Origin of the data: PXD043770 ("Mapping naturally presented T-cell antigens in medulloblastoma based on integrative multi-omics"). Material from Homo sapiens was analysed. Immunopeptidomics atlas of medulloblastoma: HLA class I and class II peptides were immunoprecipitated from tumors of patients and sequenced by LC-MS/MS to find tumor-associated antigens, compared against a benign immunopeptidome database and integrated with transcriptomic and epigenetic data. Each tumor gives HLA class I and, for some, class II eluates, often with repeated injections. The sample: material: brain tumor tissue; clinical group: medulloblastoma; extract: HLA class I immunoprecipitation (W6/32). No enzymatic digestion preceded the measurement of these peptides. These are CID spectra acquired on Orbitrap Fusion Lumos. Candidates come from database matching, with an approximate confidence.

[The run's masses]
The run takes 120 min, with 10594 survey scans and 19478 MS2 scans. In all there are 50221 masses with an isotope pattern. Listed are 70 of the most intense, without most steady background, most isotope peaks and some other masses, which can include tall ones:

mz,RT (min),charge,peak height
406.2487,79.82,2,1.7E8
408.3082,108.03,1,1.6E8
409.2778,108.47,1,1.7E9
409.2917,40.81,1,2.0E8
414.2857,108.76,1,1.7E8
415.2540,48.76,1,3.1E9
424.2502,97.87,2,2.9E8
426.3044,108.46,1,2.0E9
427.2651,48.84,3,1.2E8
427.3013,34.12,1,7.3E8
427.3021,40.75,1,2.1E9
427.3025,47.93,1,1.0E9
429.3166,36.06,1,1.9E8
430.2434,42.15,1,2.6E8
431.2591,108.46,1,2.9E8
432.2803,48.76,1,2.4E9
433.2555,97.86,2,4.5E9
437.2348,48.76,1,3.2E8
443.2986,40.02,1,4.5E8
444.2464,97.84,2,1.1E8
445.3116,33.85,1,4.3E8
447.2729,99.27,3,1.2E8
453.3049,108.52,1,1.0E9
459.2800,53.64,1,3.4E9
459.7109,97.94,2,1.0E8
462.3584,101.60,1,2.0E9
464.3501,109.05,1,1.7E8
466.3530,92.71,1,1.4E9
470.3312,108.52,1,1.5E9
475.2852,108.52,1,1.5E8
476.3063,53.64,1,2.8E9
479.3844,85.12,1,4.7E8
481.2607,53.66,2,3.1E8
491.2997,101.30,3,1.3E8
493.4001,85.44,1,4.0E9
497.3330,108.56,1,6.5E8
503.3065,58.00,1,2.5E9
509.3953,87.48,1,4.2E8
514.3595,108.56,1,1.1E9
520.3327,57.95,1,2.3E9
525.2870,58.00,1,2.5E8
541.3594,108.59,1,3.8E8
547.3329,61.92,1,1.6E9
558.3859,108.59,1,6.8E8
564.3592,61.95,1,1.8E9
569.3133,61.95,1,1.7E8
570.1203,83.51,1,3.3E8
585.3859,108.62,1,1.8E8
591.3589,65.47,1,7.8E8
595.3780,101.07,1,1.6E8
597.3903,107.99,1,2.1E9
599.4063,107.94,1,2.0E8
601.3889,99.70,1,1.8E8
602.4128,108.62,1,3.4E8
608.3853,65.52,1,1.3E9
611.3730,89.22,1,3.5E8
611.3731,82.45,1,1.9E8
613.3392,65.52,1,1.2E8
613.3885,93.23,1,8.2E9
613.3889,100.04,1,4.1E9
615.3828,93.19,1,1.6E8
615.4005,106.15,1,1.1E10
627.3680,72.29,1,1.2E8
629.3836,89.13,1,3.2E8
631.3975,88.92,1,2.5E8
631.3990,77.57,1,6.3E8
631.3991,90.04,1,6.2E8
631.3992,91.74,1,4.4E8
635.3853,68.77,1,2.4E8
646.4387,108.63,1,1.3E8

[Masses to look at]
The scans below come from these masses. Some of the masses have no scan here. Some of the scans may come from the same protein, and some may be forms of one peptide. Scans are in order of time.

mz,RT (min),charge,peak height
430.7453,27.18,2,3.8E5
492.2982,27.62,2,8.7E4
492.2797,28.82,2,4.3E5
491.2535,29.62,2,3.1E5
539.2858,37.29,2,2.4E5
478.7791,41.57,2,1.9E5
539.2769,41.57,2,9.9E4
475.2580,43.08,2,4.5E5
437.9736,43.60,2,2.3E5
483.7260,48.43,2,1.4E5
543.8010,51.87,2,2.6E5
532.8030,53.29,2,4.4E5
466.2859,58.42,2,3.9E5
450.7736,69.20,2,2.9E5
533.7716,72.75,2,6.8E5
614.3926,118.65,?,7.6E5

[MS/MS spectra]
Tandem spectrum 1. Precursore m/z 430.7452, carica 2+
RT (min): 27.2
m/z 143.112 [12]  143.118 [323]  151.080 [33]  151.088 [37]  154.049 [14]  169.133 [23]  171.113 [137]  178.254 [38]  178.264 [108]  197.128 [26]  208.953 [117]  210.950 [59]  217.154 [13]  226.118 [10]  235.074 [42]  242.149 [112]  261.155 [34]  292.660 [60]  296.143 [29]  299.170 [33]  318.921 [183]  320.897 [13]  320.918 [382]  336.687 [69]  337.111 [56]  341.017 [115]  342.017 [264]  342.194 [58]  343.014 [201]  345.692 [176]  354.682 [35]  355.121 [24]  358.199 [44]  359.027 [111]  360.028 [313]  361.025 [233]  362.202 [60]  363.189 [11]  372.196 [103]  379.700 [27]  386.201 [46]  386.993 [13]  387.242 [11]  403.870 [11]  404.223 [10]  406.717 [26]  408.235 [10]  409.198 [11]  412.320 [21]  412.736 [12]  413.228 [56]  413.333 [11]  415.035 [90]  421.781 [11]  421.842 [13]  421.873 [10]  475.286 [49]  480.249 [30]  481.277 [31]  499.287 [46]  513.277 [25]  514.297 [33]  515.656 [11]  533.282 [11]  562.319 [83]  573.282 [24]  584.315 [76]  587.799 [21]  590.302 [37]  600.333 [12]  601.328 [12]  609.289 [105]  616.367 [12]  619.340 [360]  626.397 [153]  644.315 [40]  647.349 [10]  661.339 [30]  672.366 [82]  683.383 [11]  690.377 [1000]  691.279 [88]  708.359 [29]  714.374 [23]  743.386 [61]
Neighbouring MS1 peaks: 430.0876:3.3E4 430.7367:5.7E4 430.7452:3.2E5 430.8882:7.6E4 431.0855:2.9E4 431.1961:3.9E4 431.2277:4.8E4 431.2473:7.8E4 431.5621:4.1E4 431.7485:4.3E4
Likeliest peptide: GIAGSLTNK
Match confidence: almost certain, 99%
Source protein: Lipoprotein lipase (LPL, P06858)
Assigned peaks: {"261.155": "y2", "362.202": "y3", "475.286": "y4", "562.319": "y5", "619.340": "y6", "690.377": "y7", "345.692": "y7²⁺", "171.113": "b2", "242.149": "b3", "299.170": "b4", "386.201": "b5", "499.287": "b6", "600.333": "b7", "714.374": "b8", "601.328": "y6-H2O", "672.366": "y7-H2O", "336.687": "y7-H2O²⁺", "481.277": "b6-H2O", "143.118": "a2"}

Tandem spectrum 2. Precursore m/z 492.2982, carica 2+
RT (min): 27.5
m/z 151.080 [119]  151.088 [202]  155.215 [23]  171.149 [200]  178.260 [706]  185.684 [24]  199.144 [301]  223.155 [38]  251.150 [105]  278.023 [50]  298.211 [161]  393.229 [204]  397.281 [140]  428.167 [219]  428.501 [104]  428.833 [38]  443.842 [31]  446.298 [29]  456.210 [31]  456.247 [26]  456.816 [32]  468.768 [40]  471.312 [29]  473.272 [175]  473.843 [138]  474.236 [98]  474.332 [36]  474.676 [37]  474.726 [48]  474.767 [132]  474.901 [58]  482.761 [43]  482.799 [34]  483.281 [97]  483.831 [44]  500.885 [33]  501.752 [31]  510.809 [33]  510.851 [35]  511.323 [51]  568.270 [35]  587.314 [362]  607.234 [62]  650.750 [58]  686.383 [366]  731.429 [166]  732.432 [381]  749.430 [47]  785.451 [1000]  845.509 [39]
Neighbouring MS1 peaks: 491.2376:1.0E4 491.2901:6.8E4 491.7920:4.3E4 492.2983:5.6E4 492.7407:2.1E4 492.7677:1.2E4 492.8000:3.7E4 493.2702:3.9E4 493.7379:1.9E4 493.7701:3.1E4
Likeliest peptide: VVVVNPQTK
Match confidence: almost certain, 99%
Source protein: Heterogeneous nuclear ribonucleoprotein A0 (HNRNPA0, Q13151)
Assigned peaks: {"473.272": "y4", "587.314": "y5", "686.383": "y6", "785.451": "y7", "393.229": "y7²⁺", "199.144": "b2", "298.211": "b3", "397.281": "b4", "511.323": "b5", "456.247": "y4-NH3", "171.149": "a2"}

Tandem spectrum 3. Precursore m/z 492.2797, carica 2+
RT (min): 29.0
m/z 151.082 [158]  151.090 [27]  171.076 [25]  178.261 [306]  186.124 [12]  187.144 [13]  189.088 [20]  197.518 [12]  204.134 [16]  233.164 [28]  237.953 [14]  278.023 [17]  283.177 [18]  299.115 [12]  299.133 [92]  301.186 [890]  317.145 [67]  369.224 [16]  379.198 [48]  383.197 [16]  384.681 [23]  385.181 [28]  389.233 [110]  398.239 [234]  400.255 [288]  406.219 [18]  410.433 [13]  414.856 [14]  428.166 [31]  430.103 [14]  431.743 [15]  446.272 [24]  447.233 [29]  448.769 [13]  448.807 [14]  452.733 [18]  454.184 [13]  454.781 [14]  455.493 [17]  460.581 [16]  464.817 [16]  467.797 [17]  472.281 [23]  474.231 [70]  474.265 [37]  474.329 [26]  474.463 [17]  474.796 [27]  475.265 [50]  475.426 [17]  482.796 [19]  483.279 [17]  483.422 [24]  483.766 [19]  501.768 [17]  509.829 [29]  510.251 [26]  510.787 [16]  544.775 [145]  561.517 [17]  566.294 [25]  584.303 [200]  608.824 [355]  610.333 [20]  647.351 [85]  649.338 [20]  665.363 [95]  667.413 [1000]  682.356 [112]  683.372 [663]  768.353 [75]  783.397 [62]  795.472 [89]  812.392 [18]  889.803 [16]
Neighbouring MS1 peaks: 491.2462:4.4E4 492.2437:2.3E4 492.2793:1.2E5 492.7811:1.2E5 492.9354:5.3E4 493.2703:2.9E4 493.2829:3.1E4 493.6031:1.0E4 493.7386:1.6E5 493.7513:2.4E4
Likeliest peptide: STQPGLVPGK
Match confidence: almost certain, 99%
Source protein: T-box brain protein 1 (TBR1, Q16650)
Assigned peaks: {"204.134": "y2", "301.186": "y3", "400.255": "y4", "667.413": "y7", "795.472": "y8", "398.239": "y8²⁺", "189.088": "b2", "317.145": "b3", "584.303": "b6", "683.372": "b7", "186.124": "y2-H2O", "283.177": "y3-H2O", "171.076": "b2-H2O", "299.133": "b3-H2O", "566.294": "b6-H2O", "665.363": "b7-H2O", "483.279": "precursor-H2O²⁺", "483.766": "precursor-NH3²⁺"}

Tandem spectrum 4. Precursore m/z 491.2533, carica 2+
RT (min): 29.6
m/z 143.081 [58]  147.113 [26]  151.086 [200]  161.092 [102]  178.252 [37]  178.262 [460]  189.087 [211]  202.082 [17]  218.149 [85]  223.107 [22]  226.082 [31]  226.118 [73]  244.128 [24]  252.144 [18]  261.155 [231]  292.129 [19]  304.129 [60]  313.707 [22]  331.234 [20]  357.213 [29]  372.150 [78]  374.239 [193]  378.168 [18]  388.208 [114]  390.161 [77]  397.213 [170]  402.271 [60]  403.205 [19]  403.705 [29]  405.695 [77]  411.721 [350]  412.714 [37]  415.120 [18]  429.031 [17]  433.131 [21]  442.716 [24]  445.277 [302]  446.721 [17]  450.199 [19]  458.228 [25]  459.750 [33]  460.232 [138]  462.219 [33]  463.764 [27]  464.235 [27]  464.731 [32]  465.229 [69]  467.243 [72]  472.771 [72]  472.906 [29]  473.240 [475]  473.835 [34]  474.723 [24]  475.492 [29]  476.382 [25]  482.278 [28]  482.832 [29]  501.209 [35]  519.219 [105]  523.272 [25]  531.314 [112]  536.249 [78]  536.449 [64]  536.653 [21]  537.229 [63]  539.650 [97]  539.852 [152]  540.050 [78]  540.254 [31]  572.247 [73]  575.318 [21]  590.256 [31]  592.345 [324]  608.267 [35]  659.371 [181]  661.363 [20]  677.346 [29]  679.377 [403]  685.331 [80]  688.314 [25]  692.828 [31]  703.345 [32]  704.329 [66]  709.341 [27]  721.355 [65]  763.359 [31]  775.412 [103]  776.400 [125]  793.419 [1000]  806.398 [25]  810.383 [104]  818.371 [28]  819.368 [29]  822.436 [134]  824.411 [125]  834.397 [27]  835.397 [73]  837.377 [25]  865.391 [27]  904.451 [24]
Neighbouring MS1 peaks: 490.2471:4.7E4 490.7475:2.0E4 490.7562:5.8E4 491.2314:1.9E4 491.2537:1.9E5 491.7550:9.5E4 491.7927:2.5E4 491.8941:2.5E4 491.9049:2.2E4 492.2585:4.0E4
Likeliest peptide: STNSFALNK
Match confidence: almost certain, 99%
Source protein: Nucleosome-remodeling factor subunit BPTF (BPTF, Q12830)
Assigned peaks: {"147.113": "y1", "261.155": "y2", "374.239": "y3", "445.277": "y4", "592.345": "y5", "679.377": "y6", "793.419": "y7", "397.213": "y7²⁺", "189.087": "b2", "390.161": "b4", "537.229": "b5", "608.267": "b6", "721.355": "b7", "835.397": "b8", "244.128": "y2-NH3", "357.213": "y3-NH3", "575.318": "y5-NH3", "661.363": "y6-H2O", "775.412": "y7-H2O", "776.400": "y7-NH3", "388.208": "y7-H2O²⁺", "372.150": "b4-H2O", "519.219": "b5-H2O", "590.256": "b6-H2O", "703.345": "b7-H2O", "704.329": "b7-NH3", "818.371": "b8-NH3", "161.092": "a2", "202.082": "int NS", "450.199": "int TNSF", "819.368": "b8-NH3 M+1"}

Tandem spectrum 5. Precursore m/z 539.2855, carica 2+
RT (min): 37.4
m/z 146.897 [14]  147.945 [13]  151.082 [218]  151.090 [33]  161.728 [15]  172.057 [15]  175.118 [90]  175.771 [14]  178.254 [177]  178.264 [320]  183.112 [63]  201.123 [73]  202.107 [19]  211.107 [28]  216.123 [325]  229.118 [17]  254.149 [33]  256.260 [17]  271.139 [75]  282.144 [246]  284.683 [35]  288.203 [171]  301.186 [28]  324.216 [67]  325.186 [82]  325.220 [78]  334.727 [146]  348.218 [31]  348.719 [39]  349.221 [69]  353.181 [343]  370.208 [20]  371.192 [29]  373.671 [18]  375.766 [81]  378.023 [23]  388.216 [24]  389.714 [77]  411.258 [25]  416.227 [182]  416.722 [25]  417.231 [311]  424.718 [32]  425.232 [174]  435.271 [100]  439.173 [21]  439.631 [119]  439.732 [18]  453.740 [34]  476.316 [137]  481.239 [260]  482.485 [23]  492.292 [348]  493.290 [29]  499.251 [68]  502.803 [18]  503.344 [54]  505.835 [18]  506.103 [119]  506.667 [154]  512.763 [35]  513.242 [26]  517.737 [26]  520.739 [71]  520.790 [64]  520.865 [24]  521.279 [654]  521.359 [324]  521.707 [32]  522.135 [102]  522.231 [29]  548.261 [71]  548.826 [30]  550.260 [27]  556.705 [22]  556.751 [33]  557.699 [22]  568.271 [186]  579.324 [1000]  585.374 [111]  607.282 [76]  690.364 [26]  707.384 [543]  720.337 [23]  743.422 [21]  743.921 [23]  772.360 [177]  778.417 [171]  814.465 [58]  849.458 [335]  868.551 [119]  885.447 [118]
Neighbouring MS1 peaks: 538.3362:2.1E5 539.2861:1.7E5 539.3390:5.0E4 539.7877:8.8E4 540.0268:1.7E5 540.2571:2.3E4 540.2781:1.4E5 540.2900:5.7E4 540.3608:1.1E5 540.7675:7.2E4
Likeliest peptide: EVAAQSGFIR
Match confidence: almost certain, 99%
Source protein: Long-chain-fatty-acid--CoA ligase ACSBG1 (ACSBG1, Q96GR2)
Assigned peaks: {"175.118": "y1", "288.203": "y2", "435.271": "y3", "492.292": "y4", "579.324": "y5", "707.384": "y6", "778.417": "y7", "389.714": "y7²⁺", "849.458": "y8", "425.232": "y8²⁺", "229.118": "b2", "371.192": "b4", "499.251": "b5", "416.227": "y8-H2O²⁺", "416.722": "y8-NH3²⁺", "211.107": "b2-H2O", "282.144": "b3-H2O", "353.181": "b4-H2O", "481.239": "b5-H2O", "568.271": "b6-H2O", "772.360": "b8-H2O", "885.447": "b9-H2O", "201.123": "a2", "271.139": "int AAQ", "370.208": "int VAAQ"}

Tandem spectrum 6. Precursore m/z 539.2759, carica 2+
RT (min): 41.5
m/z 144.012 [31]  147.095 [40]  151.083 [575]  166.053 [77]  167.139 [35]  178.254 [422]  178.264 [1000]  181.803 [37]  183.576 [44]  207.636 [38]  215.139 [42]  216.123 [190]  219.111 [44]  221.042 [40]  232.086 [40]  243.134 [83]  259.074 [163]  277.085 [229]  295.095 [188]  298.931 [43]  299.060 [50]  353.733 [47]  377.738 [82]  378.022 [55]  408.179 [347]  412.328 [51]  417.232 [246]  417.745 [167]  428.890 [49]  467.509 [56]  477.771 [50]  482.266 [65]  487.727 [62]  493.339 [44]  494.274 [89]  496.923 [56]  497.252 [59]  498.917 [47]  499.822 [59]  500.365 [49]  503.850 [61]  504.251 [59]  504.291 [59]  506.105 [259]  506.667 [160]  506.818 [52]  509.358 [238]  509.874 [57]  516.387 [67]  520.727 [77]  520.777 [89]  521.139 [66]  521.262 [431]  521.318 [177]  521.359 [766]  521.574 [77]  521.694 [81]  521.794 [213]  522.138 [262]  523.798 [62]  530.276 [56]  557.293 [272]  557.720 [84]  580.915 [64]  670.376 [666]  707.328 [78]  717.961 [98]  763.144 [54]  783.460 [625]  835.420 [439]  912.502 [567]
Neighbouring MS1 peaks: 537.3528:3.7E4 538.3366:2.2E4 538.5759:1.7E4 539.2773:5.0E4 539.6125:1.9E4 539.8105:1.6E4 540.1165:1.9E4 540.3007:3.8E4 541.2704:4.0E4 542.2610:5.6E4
Likeliest peptide: LEKADILEM[+15.9949]
Match confidence: almost certain, 99%
Source protein: Transcription factor HES-1 (HES1, Q14469) (or a close relative)
Assigned peaks: {"166.053": "y1", "295.095": "y2", "408.179": "y3", "521.262": "y4", "707.328": "y6", "835.420": "y7", "243.134": "b2", "557.293": "b5", "670.376": "b6", "783.460": "b7", "912.502": "b8", "277.085": "y2-H2O", "215.139": "a2", "530.276": "precursor-H2O²⁺"}

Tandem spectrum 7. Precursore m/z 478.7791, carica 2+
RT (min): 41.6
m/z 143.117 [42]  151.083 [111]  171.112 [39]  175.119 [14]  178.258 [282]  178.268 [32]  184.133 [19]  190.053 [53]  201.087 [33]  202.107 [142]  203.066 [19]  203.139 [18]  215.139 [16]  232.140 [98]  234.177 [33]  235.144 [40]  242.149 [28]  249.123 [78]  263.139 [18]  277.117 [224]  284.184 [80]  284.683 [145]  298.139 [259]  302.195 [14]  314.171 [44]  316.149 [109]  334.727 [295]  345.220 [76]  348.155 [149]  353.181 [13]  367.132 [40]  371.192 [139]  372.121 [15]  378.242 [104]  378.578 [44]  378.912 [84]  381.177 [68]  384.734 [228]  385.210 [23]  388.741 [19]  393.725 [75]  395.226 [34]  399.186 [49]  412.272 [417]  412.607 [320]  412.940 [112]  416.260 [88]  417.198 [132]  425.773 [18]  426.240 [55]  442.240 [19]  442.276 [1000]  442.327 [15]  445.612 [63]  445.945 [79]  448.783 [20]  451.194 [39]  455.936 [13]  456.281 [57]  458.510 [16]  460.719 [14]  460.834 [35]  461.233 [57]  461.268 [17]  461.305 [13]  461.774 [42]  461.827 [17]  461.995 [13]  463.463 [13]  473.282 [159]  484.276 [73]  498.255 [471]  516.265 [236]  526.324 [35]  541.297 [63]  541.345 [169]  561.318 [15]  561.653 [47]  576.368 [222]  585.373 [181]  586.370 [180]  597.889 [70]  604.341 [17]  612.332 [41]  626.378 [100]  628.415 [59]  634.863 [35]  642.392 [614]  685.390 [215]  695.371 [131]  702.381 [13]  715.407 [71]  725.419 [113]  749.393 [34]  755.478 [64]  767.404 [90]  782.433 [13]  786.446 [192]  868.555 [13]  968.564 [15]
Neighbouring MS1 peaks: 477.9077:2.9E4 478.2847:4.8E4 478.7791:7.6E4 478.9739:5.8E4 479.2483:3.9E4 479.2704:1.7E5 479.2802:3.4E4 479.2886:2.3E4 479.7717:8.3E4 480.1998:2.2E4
Likeliest peptide: AVAEIGALGR
Match confidence: almost certain, 99%
Source protein: Zinc finger and BTB domain-containing protein 4 (ZBTB4, Q9P1Z0)
Assigned peaks: {"175.119": "y1", "232.140": "y2", "345.220": "y3", "416.260": "y4", "473.282": "y5", "586.370": "y6", "715.407": "y7", "786.446": "y8", "393.725": "y8²⁺", "171.112": "b2", "242.149": "b3", "371.192": "b4", "484.276": "b5", "541.297": "b6", "612.332": "b7", "725.419": "b8", "782.433": "b9", "385.210": "y8-NH3²⁺", "353.181": "b4-H2O", "143.117": "a2", "456.281": "a5"}
Probably co-isolated: DSITVPVAR (2+), giving b2 203.066, b3 316.149, b4 417.198, y4 442.276, b5 516.265, y5 541.345, y6 642.392, y7 755.478

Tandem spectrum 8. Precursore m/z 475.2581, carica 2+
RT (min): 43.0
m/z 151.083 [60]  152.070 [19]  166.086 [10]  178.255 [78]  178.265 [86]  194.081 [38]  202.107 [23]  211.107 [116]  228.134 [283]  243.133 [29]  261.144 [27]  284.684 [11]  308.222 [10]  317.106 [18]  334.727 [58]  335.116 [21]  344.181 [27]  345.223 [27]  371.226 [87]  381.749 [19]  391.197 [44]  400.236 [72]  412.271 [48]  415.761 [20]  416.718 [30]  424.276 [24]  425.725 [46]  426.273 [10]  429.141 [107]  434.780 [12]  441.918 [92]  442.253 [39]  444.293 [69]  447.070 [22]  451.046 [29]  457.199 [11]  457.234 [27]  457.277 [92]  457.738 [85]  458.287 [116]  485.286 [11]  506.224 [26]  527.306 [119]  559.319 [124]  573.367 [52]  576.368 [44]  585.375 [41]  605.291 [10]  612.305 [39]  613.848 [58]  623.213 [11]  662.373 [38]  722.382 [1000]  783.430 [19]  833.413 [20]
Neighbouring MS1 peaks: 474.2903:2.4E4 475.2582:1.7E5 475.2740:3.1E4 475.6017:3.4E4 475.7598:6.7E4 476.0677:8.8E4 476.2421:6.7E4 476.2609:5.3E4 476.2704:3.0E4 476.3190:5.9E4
Likeliest peptide: VQYDVRGI
Match confidence: almost certain, 99%
Source protein: Unconventional myosin-X (MYO10, Q9HD67)
Assigned peaks: {"345.223": "y3", "444.293": "y4", "559.319": "y5", "722.382": "y6", "425.725": "y7²⁺", "228.134": "b2", "391.197": "b3", "506.224": "b4", "605.291": "b5", "833.413": "y7-NH3", "416.718": "y7-H2O²⁺", "211.107": "b2-NH3"}

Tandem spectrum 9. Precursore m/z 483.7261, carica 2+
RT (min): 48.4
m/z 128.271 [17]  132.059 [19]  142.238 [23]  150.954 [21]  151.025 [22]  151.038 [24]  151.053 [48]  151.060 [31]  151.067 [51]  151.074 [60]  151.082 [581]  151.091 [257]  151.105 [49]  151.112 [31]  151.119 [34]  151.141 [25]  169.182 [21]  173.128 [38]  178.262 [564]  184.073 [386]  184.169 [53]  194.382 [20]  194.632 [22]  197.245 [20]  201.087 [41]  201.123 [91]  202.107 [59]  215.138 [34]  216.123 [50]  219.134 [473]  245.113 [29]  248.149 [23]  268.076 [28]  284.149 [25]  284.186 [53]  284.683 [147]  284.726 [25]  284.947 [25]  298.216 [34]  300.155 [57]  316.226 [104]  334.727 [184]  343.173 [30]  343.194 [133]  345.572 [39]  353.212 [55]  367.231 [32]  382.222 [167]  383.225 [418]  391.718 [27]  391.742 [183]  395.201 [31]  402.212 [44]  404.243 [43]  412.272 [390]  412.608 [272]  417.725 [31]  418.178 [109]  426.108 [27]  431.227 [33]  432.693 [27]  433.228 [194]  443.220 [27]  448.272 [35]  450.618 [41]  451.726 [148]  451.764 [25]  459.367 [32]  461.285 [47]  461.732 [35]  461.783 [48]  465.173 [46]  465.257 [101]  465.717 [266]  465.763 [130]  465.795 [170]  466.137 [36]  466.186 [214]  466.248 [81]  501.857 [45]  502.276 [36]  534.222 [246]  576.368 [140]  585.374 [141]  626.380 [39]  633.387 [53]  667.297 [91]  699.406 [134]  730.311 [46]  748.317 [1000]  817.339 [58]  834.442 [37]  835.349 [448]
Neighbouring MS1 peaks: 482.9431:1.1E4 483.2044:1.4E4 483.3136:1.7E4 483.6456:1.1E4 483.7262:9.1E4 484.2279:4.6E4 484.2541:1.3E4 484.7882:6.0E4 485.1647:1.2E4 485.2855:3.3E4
Likeliest peptide: AEVSM[+15.9949]DVSL
Match confidence: almost certain, 99%
Source protein: Protein wntless homolog (WLS, Q5T9L3)
Assigned peaks: {"219.134": "y2", "433.228": "y4", "667.297": "y6", "201.087": "b2", "300.155": "b3", "534.222": "b5", "748.317": "b7", "835.349": "b8", "201.123": "y2-H2O", "730.311": "b7-H2O", "817.339": "b8-H2O", "451.726": "precursor-CH4SO²⁺"}

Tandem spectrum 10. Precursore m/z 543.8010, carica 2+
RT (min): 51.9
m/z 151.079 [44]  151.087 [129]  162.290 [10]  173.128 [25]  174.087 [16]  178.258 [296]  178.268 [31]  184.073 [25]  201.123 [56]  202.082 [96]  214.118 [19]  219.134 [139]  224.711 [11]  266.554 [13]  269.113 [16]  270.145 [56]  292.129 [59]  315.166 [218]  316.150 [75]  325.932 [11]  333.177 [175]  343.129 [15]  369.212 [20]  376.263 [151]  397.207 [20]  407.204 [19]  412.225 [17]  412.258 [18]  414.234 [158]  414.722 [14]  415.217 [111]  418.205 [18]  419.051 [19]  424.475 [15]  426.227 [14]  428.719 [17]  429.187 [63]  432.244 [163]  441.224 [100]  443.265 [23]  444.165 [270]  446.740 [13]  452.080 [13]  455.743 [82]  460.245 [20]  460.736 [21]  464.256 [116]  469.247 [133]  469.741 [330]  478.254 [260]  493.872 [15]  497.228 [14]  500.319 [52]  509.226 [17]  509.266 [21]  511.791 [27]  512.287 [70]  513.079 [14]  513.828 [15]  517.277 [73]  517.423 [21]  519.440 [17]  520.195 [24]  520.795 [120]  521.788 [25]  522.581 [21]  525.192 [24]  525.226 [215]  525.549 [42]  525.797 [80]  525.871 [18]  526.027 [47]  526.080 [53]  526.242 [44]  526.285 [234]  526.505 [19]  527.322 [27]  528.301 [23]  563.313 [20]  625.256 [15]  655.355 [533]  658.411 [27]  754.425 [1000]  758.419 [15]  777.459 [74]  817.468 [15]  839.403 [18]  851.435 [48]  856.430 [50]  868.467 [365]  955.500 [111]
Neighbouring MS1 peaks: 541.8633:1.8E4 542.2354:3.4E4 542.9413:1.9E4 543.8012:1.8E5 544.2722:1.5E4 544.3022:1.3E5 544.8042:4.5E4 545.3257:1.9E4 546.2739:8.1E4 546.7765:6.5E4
Likeliest peptide: YQHLLVNSI
Match confidence: almost certain, 99%
Source protein: Armadillo repeat-containing X-linked protein 2 (ARMCX2, Q7L311)
Assigned peaks: {"219.134": "y2", "333.177": "y3", "432.244": "y4", "658.411": "y6", "292.129": "b2", "429.187": "b3", "655.355": "b5", "754.425": "b6", "868.467": "b7", "955.500": "b8", "478.254": "b8²⁺", "201.123": "y2-H2O", "315.166": "y3-H2O", "316.150": "y3-NH3", "414.234": "y4-H2O", "415.217": "y4-NH3", "527.322": "y5-H2O", "528.301": "y5-NH3", "777.459": "y7-H2O", "851.435": "b7-NH3", "426.227": "b7-NH3²⁺", "469.247": "b8-H2O²⁺", "469.741": "b8-NH3²⁺", "174.087": "int NS-CO", "184.073": "int NS-H2O", "202.082": "int NS", "214.118": "int VN"}

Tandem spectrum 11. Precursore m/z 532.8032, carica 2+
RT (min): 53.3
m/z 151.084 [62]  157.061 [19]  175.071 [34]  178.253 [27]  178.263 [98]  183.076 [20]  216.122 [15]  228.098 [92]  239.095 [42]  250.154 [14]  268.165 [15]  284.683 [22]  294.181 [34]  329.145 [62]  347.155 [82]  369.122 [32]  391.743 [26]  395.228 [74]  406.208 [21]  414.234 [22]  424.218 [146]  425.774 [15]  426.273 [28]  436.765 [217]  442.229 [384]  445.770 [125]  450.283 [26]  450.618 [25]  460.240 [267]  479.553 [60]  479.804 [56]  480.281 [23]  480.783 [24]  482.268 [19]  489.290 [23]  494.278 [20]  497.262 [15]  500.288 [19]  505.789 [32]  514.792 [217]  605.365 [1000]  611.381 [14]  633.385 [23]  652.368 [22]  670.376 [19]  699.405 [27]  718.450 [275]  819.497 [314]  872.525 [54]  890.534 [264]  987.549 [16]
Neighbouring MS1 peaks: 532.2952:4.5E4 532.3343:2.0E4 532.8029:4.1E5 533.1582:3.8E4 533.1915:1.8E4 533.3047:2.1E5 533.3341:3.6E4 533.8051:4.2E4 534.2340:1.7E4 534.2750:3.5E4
Likeliest peptide: SSATLPITFK
Match confidence: almost certain, 99%
Source protein: Excitatory amino acid transporter 1 (SLC1A3, P43003) (or a close relative)
Assigned peaks: {"294.181": "y2", "395.228": "y3", "605.365": "y5", "718.450": "y6", "819.497": "y7", "890.534": "y8", "445.770": "y8²⁺", "489.290": "y9²⁺", "175.071": "b2", "347.155": "b4", "460.240": "b5", "670.376": "b7", "872.525": "y8-H2O", "436.765": "y8-H2O²⁺", "480.281": "y9-H2O²⁺", "157.061": "b2-H2O", "228.098": "b3-H2O", "329.145": "b4-H2O", "442.229": "b5-H2O", "652.368": "b7-H2O", "480.783": "y9-H2O²⁺ M+1"}

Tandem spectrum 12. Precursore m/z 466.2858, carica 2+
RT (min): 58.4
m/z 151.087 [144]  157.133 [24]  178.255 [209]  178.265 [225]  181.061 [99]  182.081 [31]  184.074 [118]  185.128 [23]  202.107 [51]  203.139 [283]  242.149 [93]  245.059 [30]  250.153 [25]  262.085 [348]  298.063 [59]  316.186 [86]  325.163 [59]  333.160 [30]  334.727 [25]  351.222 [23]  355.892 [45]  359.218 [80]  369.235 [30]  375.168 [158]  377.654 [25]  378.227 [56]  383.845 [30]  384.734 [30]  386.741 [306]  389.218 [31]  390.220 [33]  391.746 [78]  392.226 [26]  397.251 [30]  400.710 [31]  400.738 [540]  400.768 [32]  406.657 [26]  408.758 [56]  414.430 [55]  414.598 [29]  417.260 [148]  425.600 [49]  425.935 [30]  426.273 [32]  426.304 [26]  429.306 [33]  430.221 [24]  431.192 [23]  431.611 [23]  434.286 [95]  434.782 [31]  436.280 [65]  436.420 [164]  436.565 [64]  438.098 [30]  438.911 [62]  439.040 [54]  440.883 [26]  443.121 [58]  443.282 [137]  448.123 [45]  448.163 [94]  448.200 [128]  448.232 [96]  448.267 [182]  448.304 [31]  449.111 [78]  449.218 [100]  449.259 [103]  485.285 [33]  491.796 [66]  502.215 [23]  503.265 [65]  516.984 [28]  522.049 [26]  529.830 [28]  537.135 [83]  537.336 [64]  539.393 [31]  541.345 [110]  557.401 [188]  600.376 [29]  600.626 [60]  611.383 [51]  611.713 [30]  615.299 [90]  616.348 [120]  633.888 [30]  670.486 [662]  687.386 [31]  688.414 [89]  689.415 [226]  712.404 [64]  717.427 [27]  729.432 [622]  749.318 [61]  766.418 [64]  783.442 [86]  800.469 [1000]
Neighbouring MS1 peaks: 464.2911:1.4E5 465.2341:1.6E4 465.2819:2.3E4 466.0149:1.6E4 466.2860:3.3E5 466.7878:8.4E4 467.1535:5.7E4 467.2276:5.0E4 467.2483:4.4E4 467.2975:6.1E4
Likeliest peptide: NM[+15.9949]LKILAI
Match confidence: almost certain, 99%
Source protein: E3 ubiquitin-protein ligase RNF213 (RNF213, Q63HN8)
Assigned peaks: {"203.139": "y2", "429.306": "y4", "557.401": "y5", "670.486": "y6", "262.085": "b2", "375.168": "b3", "503.265": "b4", "616.348": "b5", "729.432": "b6", "800.469": "b7", "400.738": "b7²⁺", "185.128": "y2-H2O", "245.059": "b2-NH3", "712.404": "b6-NH3", "783.442": "b7-NH3", "392.226": "b7-NH3²⁺", "434.286": "precursor-CH4SO²⁺", "389.218": "int M[+15.9949]LK", "426.304": "int KILA"}

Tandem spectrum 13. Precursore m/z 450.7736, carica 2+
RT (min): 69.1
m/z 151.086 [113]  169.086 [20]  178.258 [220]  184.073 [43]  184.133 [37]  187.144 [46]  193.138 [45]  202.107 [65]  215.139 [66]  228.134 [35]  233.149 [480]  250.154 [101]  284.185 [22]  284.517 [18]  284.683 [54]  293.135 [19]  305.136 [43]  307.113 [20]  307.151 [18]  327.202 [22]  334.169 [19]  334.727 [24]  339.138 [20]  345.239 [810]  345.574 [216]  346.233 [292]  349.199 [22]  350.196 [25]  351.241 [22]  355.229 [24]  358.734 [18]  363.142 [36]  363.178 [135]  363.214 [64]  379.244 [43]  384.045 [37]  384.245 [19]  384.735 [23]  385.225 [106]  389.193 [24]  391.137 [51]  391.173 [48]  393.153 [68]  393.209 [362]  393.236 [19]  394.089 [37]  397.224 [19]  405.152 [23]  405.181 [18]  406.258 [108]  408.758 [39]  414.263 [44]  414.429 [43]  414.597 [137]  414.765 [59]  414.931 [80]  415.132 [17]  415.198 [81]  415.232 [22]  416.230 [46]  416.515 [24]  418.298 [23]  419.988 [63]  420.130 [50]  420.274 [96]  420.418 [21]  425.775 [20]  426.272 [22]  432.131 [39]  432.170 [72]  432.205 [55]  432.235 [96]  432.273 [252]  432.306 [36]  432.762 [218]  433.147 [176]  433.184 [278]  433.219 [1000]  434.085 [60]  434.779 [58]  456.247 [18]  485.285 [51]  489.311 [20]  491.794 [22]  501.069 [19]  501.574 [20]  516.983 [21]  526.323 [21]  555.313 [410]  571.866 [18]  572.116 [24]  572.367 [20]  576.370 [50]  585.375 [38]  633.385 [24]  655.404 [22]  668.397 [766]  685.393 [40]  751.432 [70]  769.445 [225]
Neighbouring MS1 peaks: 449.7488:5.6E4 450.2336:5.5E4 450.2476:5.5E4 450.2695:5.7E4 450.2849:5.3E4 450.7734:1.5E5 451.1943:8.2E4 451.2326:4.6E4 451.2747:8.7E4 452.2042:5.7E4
Likeliest peptide: VQVEVITI
Match confidence: highly likely, 85%
Also possible: IVDQVITI (less likely, 10%)
Source protein: Gamma-parvin (PARVG, Q9HBI0)
Assigned peaks (top candidate): {"233.149": "y2", "346.233": "y3", "228.134": "b2", "327.202": "b3", "456.247": "b4", "555.313": "b5", "668.397": "b6", "769.445": "b7", "215.139": "y2-H2O", "655.404": "y6-H2O", "751.432": "b7-H2O"}

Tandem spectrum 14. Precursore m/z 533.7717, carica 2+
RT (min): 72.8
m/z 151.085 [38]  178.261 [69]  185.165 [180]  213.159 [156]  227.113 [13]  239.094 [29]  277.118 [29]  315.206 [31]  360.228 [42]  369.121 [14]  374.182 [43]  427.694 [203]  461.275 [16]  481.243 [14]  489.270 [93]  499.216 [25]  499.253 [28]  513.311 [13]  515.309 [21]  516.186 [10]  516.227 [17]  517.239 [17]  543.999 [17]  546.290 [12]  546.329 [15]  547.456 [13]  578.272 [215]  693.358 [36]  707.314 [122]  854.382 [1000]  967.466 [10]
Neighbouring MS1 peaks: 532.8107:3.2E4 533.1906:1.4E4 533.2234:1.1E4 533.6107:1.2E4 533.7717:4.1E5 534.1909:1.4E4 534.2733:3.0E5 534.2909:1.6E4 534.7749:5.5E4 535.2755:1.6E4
Likeliest peptide: VIFEGFFAH
Match confidence: almost certain, 99%
Source protein: Alpha-tubulin N-acetyltransferase 1 (ATAT1, Q5SQI0)
Assigned peaks: {"227.113": "y2", "374.182": "y3", "578.272": "y5", "707.314": "y6", "854.382": "y7", "427.694": "y7²⁺", "967.466": "y8", "213.159": "b2", "360.228": "b3", "489.270": "b4", "546.290": "b5", "693.358": "b6", "185.165": "a2", "461.275": "a4", "277.118": "int FE"}

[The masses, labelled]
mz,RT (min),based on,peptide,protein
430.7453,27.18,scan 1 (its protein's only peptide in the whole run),GIAGSLTNK,LPL (rests on one peptide)
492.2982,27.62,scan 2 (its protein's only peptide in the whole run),VVVVNPQTK,HNRNPA0 (rests on one peptide)
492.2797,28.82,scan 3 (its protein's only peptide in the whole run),STQPGLVPGK,TBR1 (rests on one peptide)
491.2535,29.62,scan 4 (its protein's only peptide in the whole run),STNSFALNK,BPTF (rests on one peptide)
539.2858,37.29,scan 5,EVAAQSGFIR,ACSBG1
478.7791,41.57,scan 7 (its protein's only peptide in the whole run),AVAEIGALGR,ZBTB4 (rests on one peptide)
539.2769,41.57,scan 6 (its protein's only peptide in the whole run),LEKADILEM[+15.9949],HES1 (or a close relative) (rests on one peptide)
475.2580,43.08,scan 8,VQYDVRGI,MYO10
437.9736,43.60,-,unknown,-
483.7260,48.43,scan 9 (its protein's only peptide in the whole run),AEVSM[+15.9949]DVSL,WLS (rests on one peptide)
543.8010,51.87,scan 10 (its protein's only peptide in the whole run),YQHLLVNSI,ARMCX2 (rests on one peptide)
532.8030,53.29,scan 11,SSATLPITFK,SLC1A3 (or a close relative)
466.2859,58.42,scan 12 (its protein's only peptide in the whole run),NM[+15.9949]LKILAI,RNF213 (rests on one peptide)
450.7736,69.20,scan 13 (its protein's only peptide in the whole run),VQVEVITI,PARVG (rests on one peptide)
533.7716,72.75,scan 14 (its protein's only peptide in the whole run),VIFEGFFAH,ATAT1 (rests on one peptide)
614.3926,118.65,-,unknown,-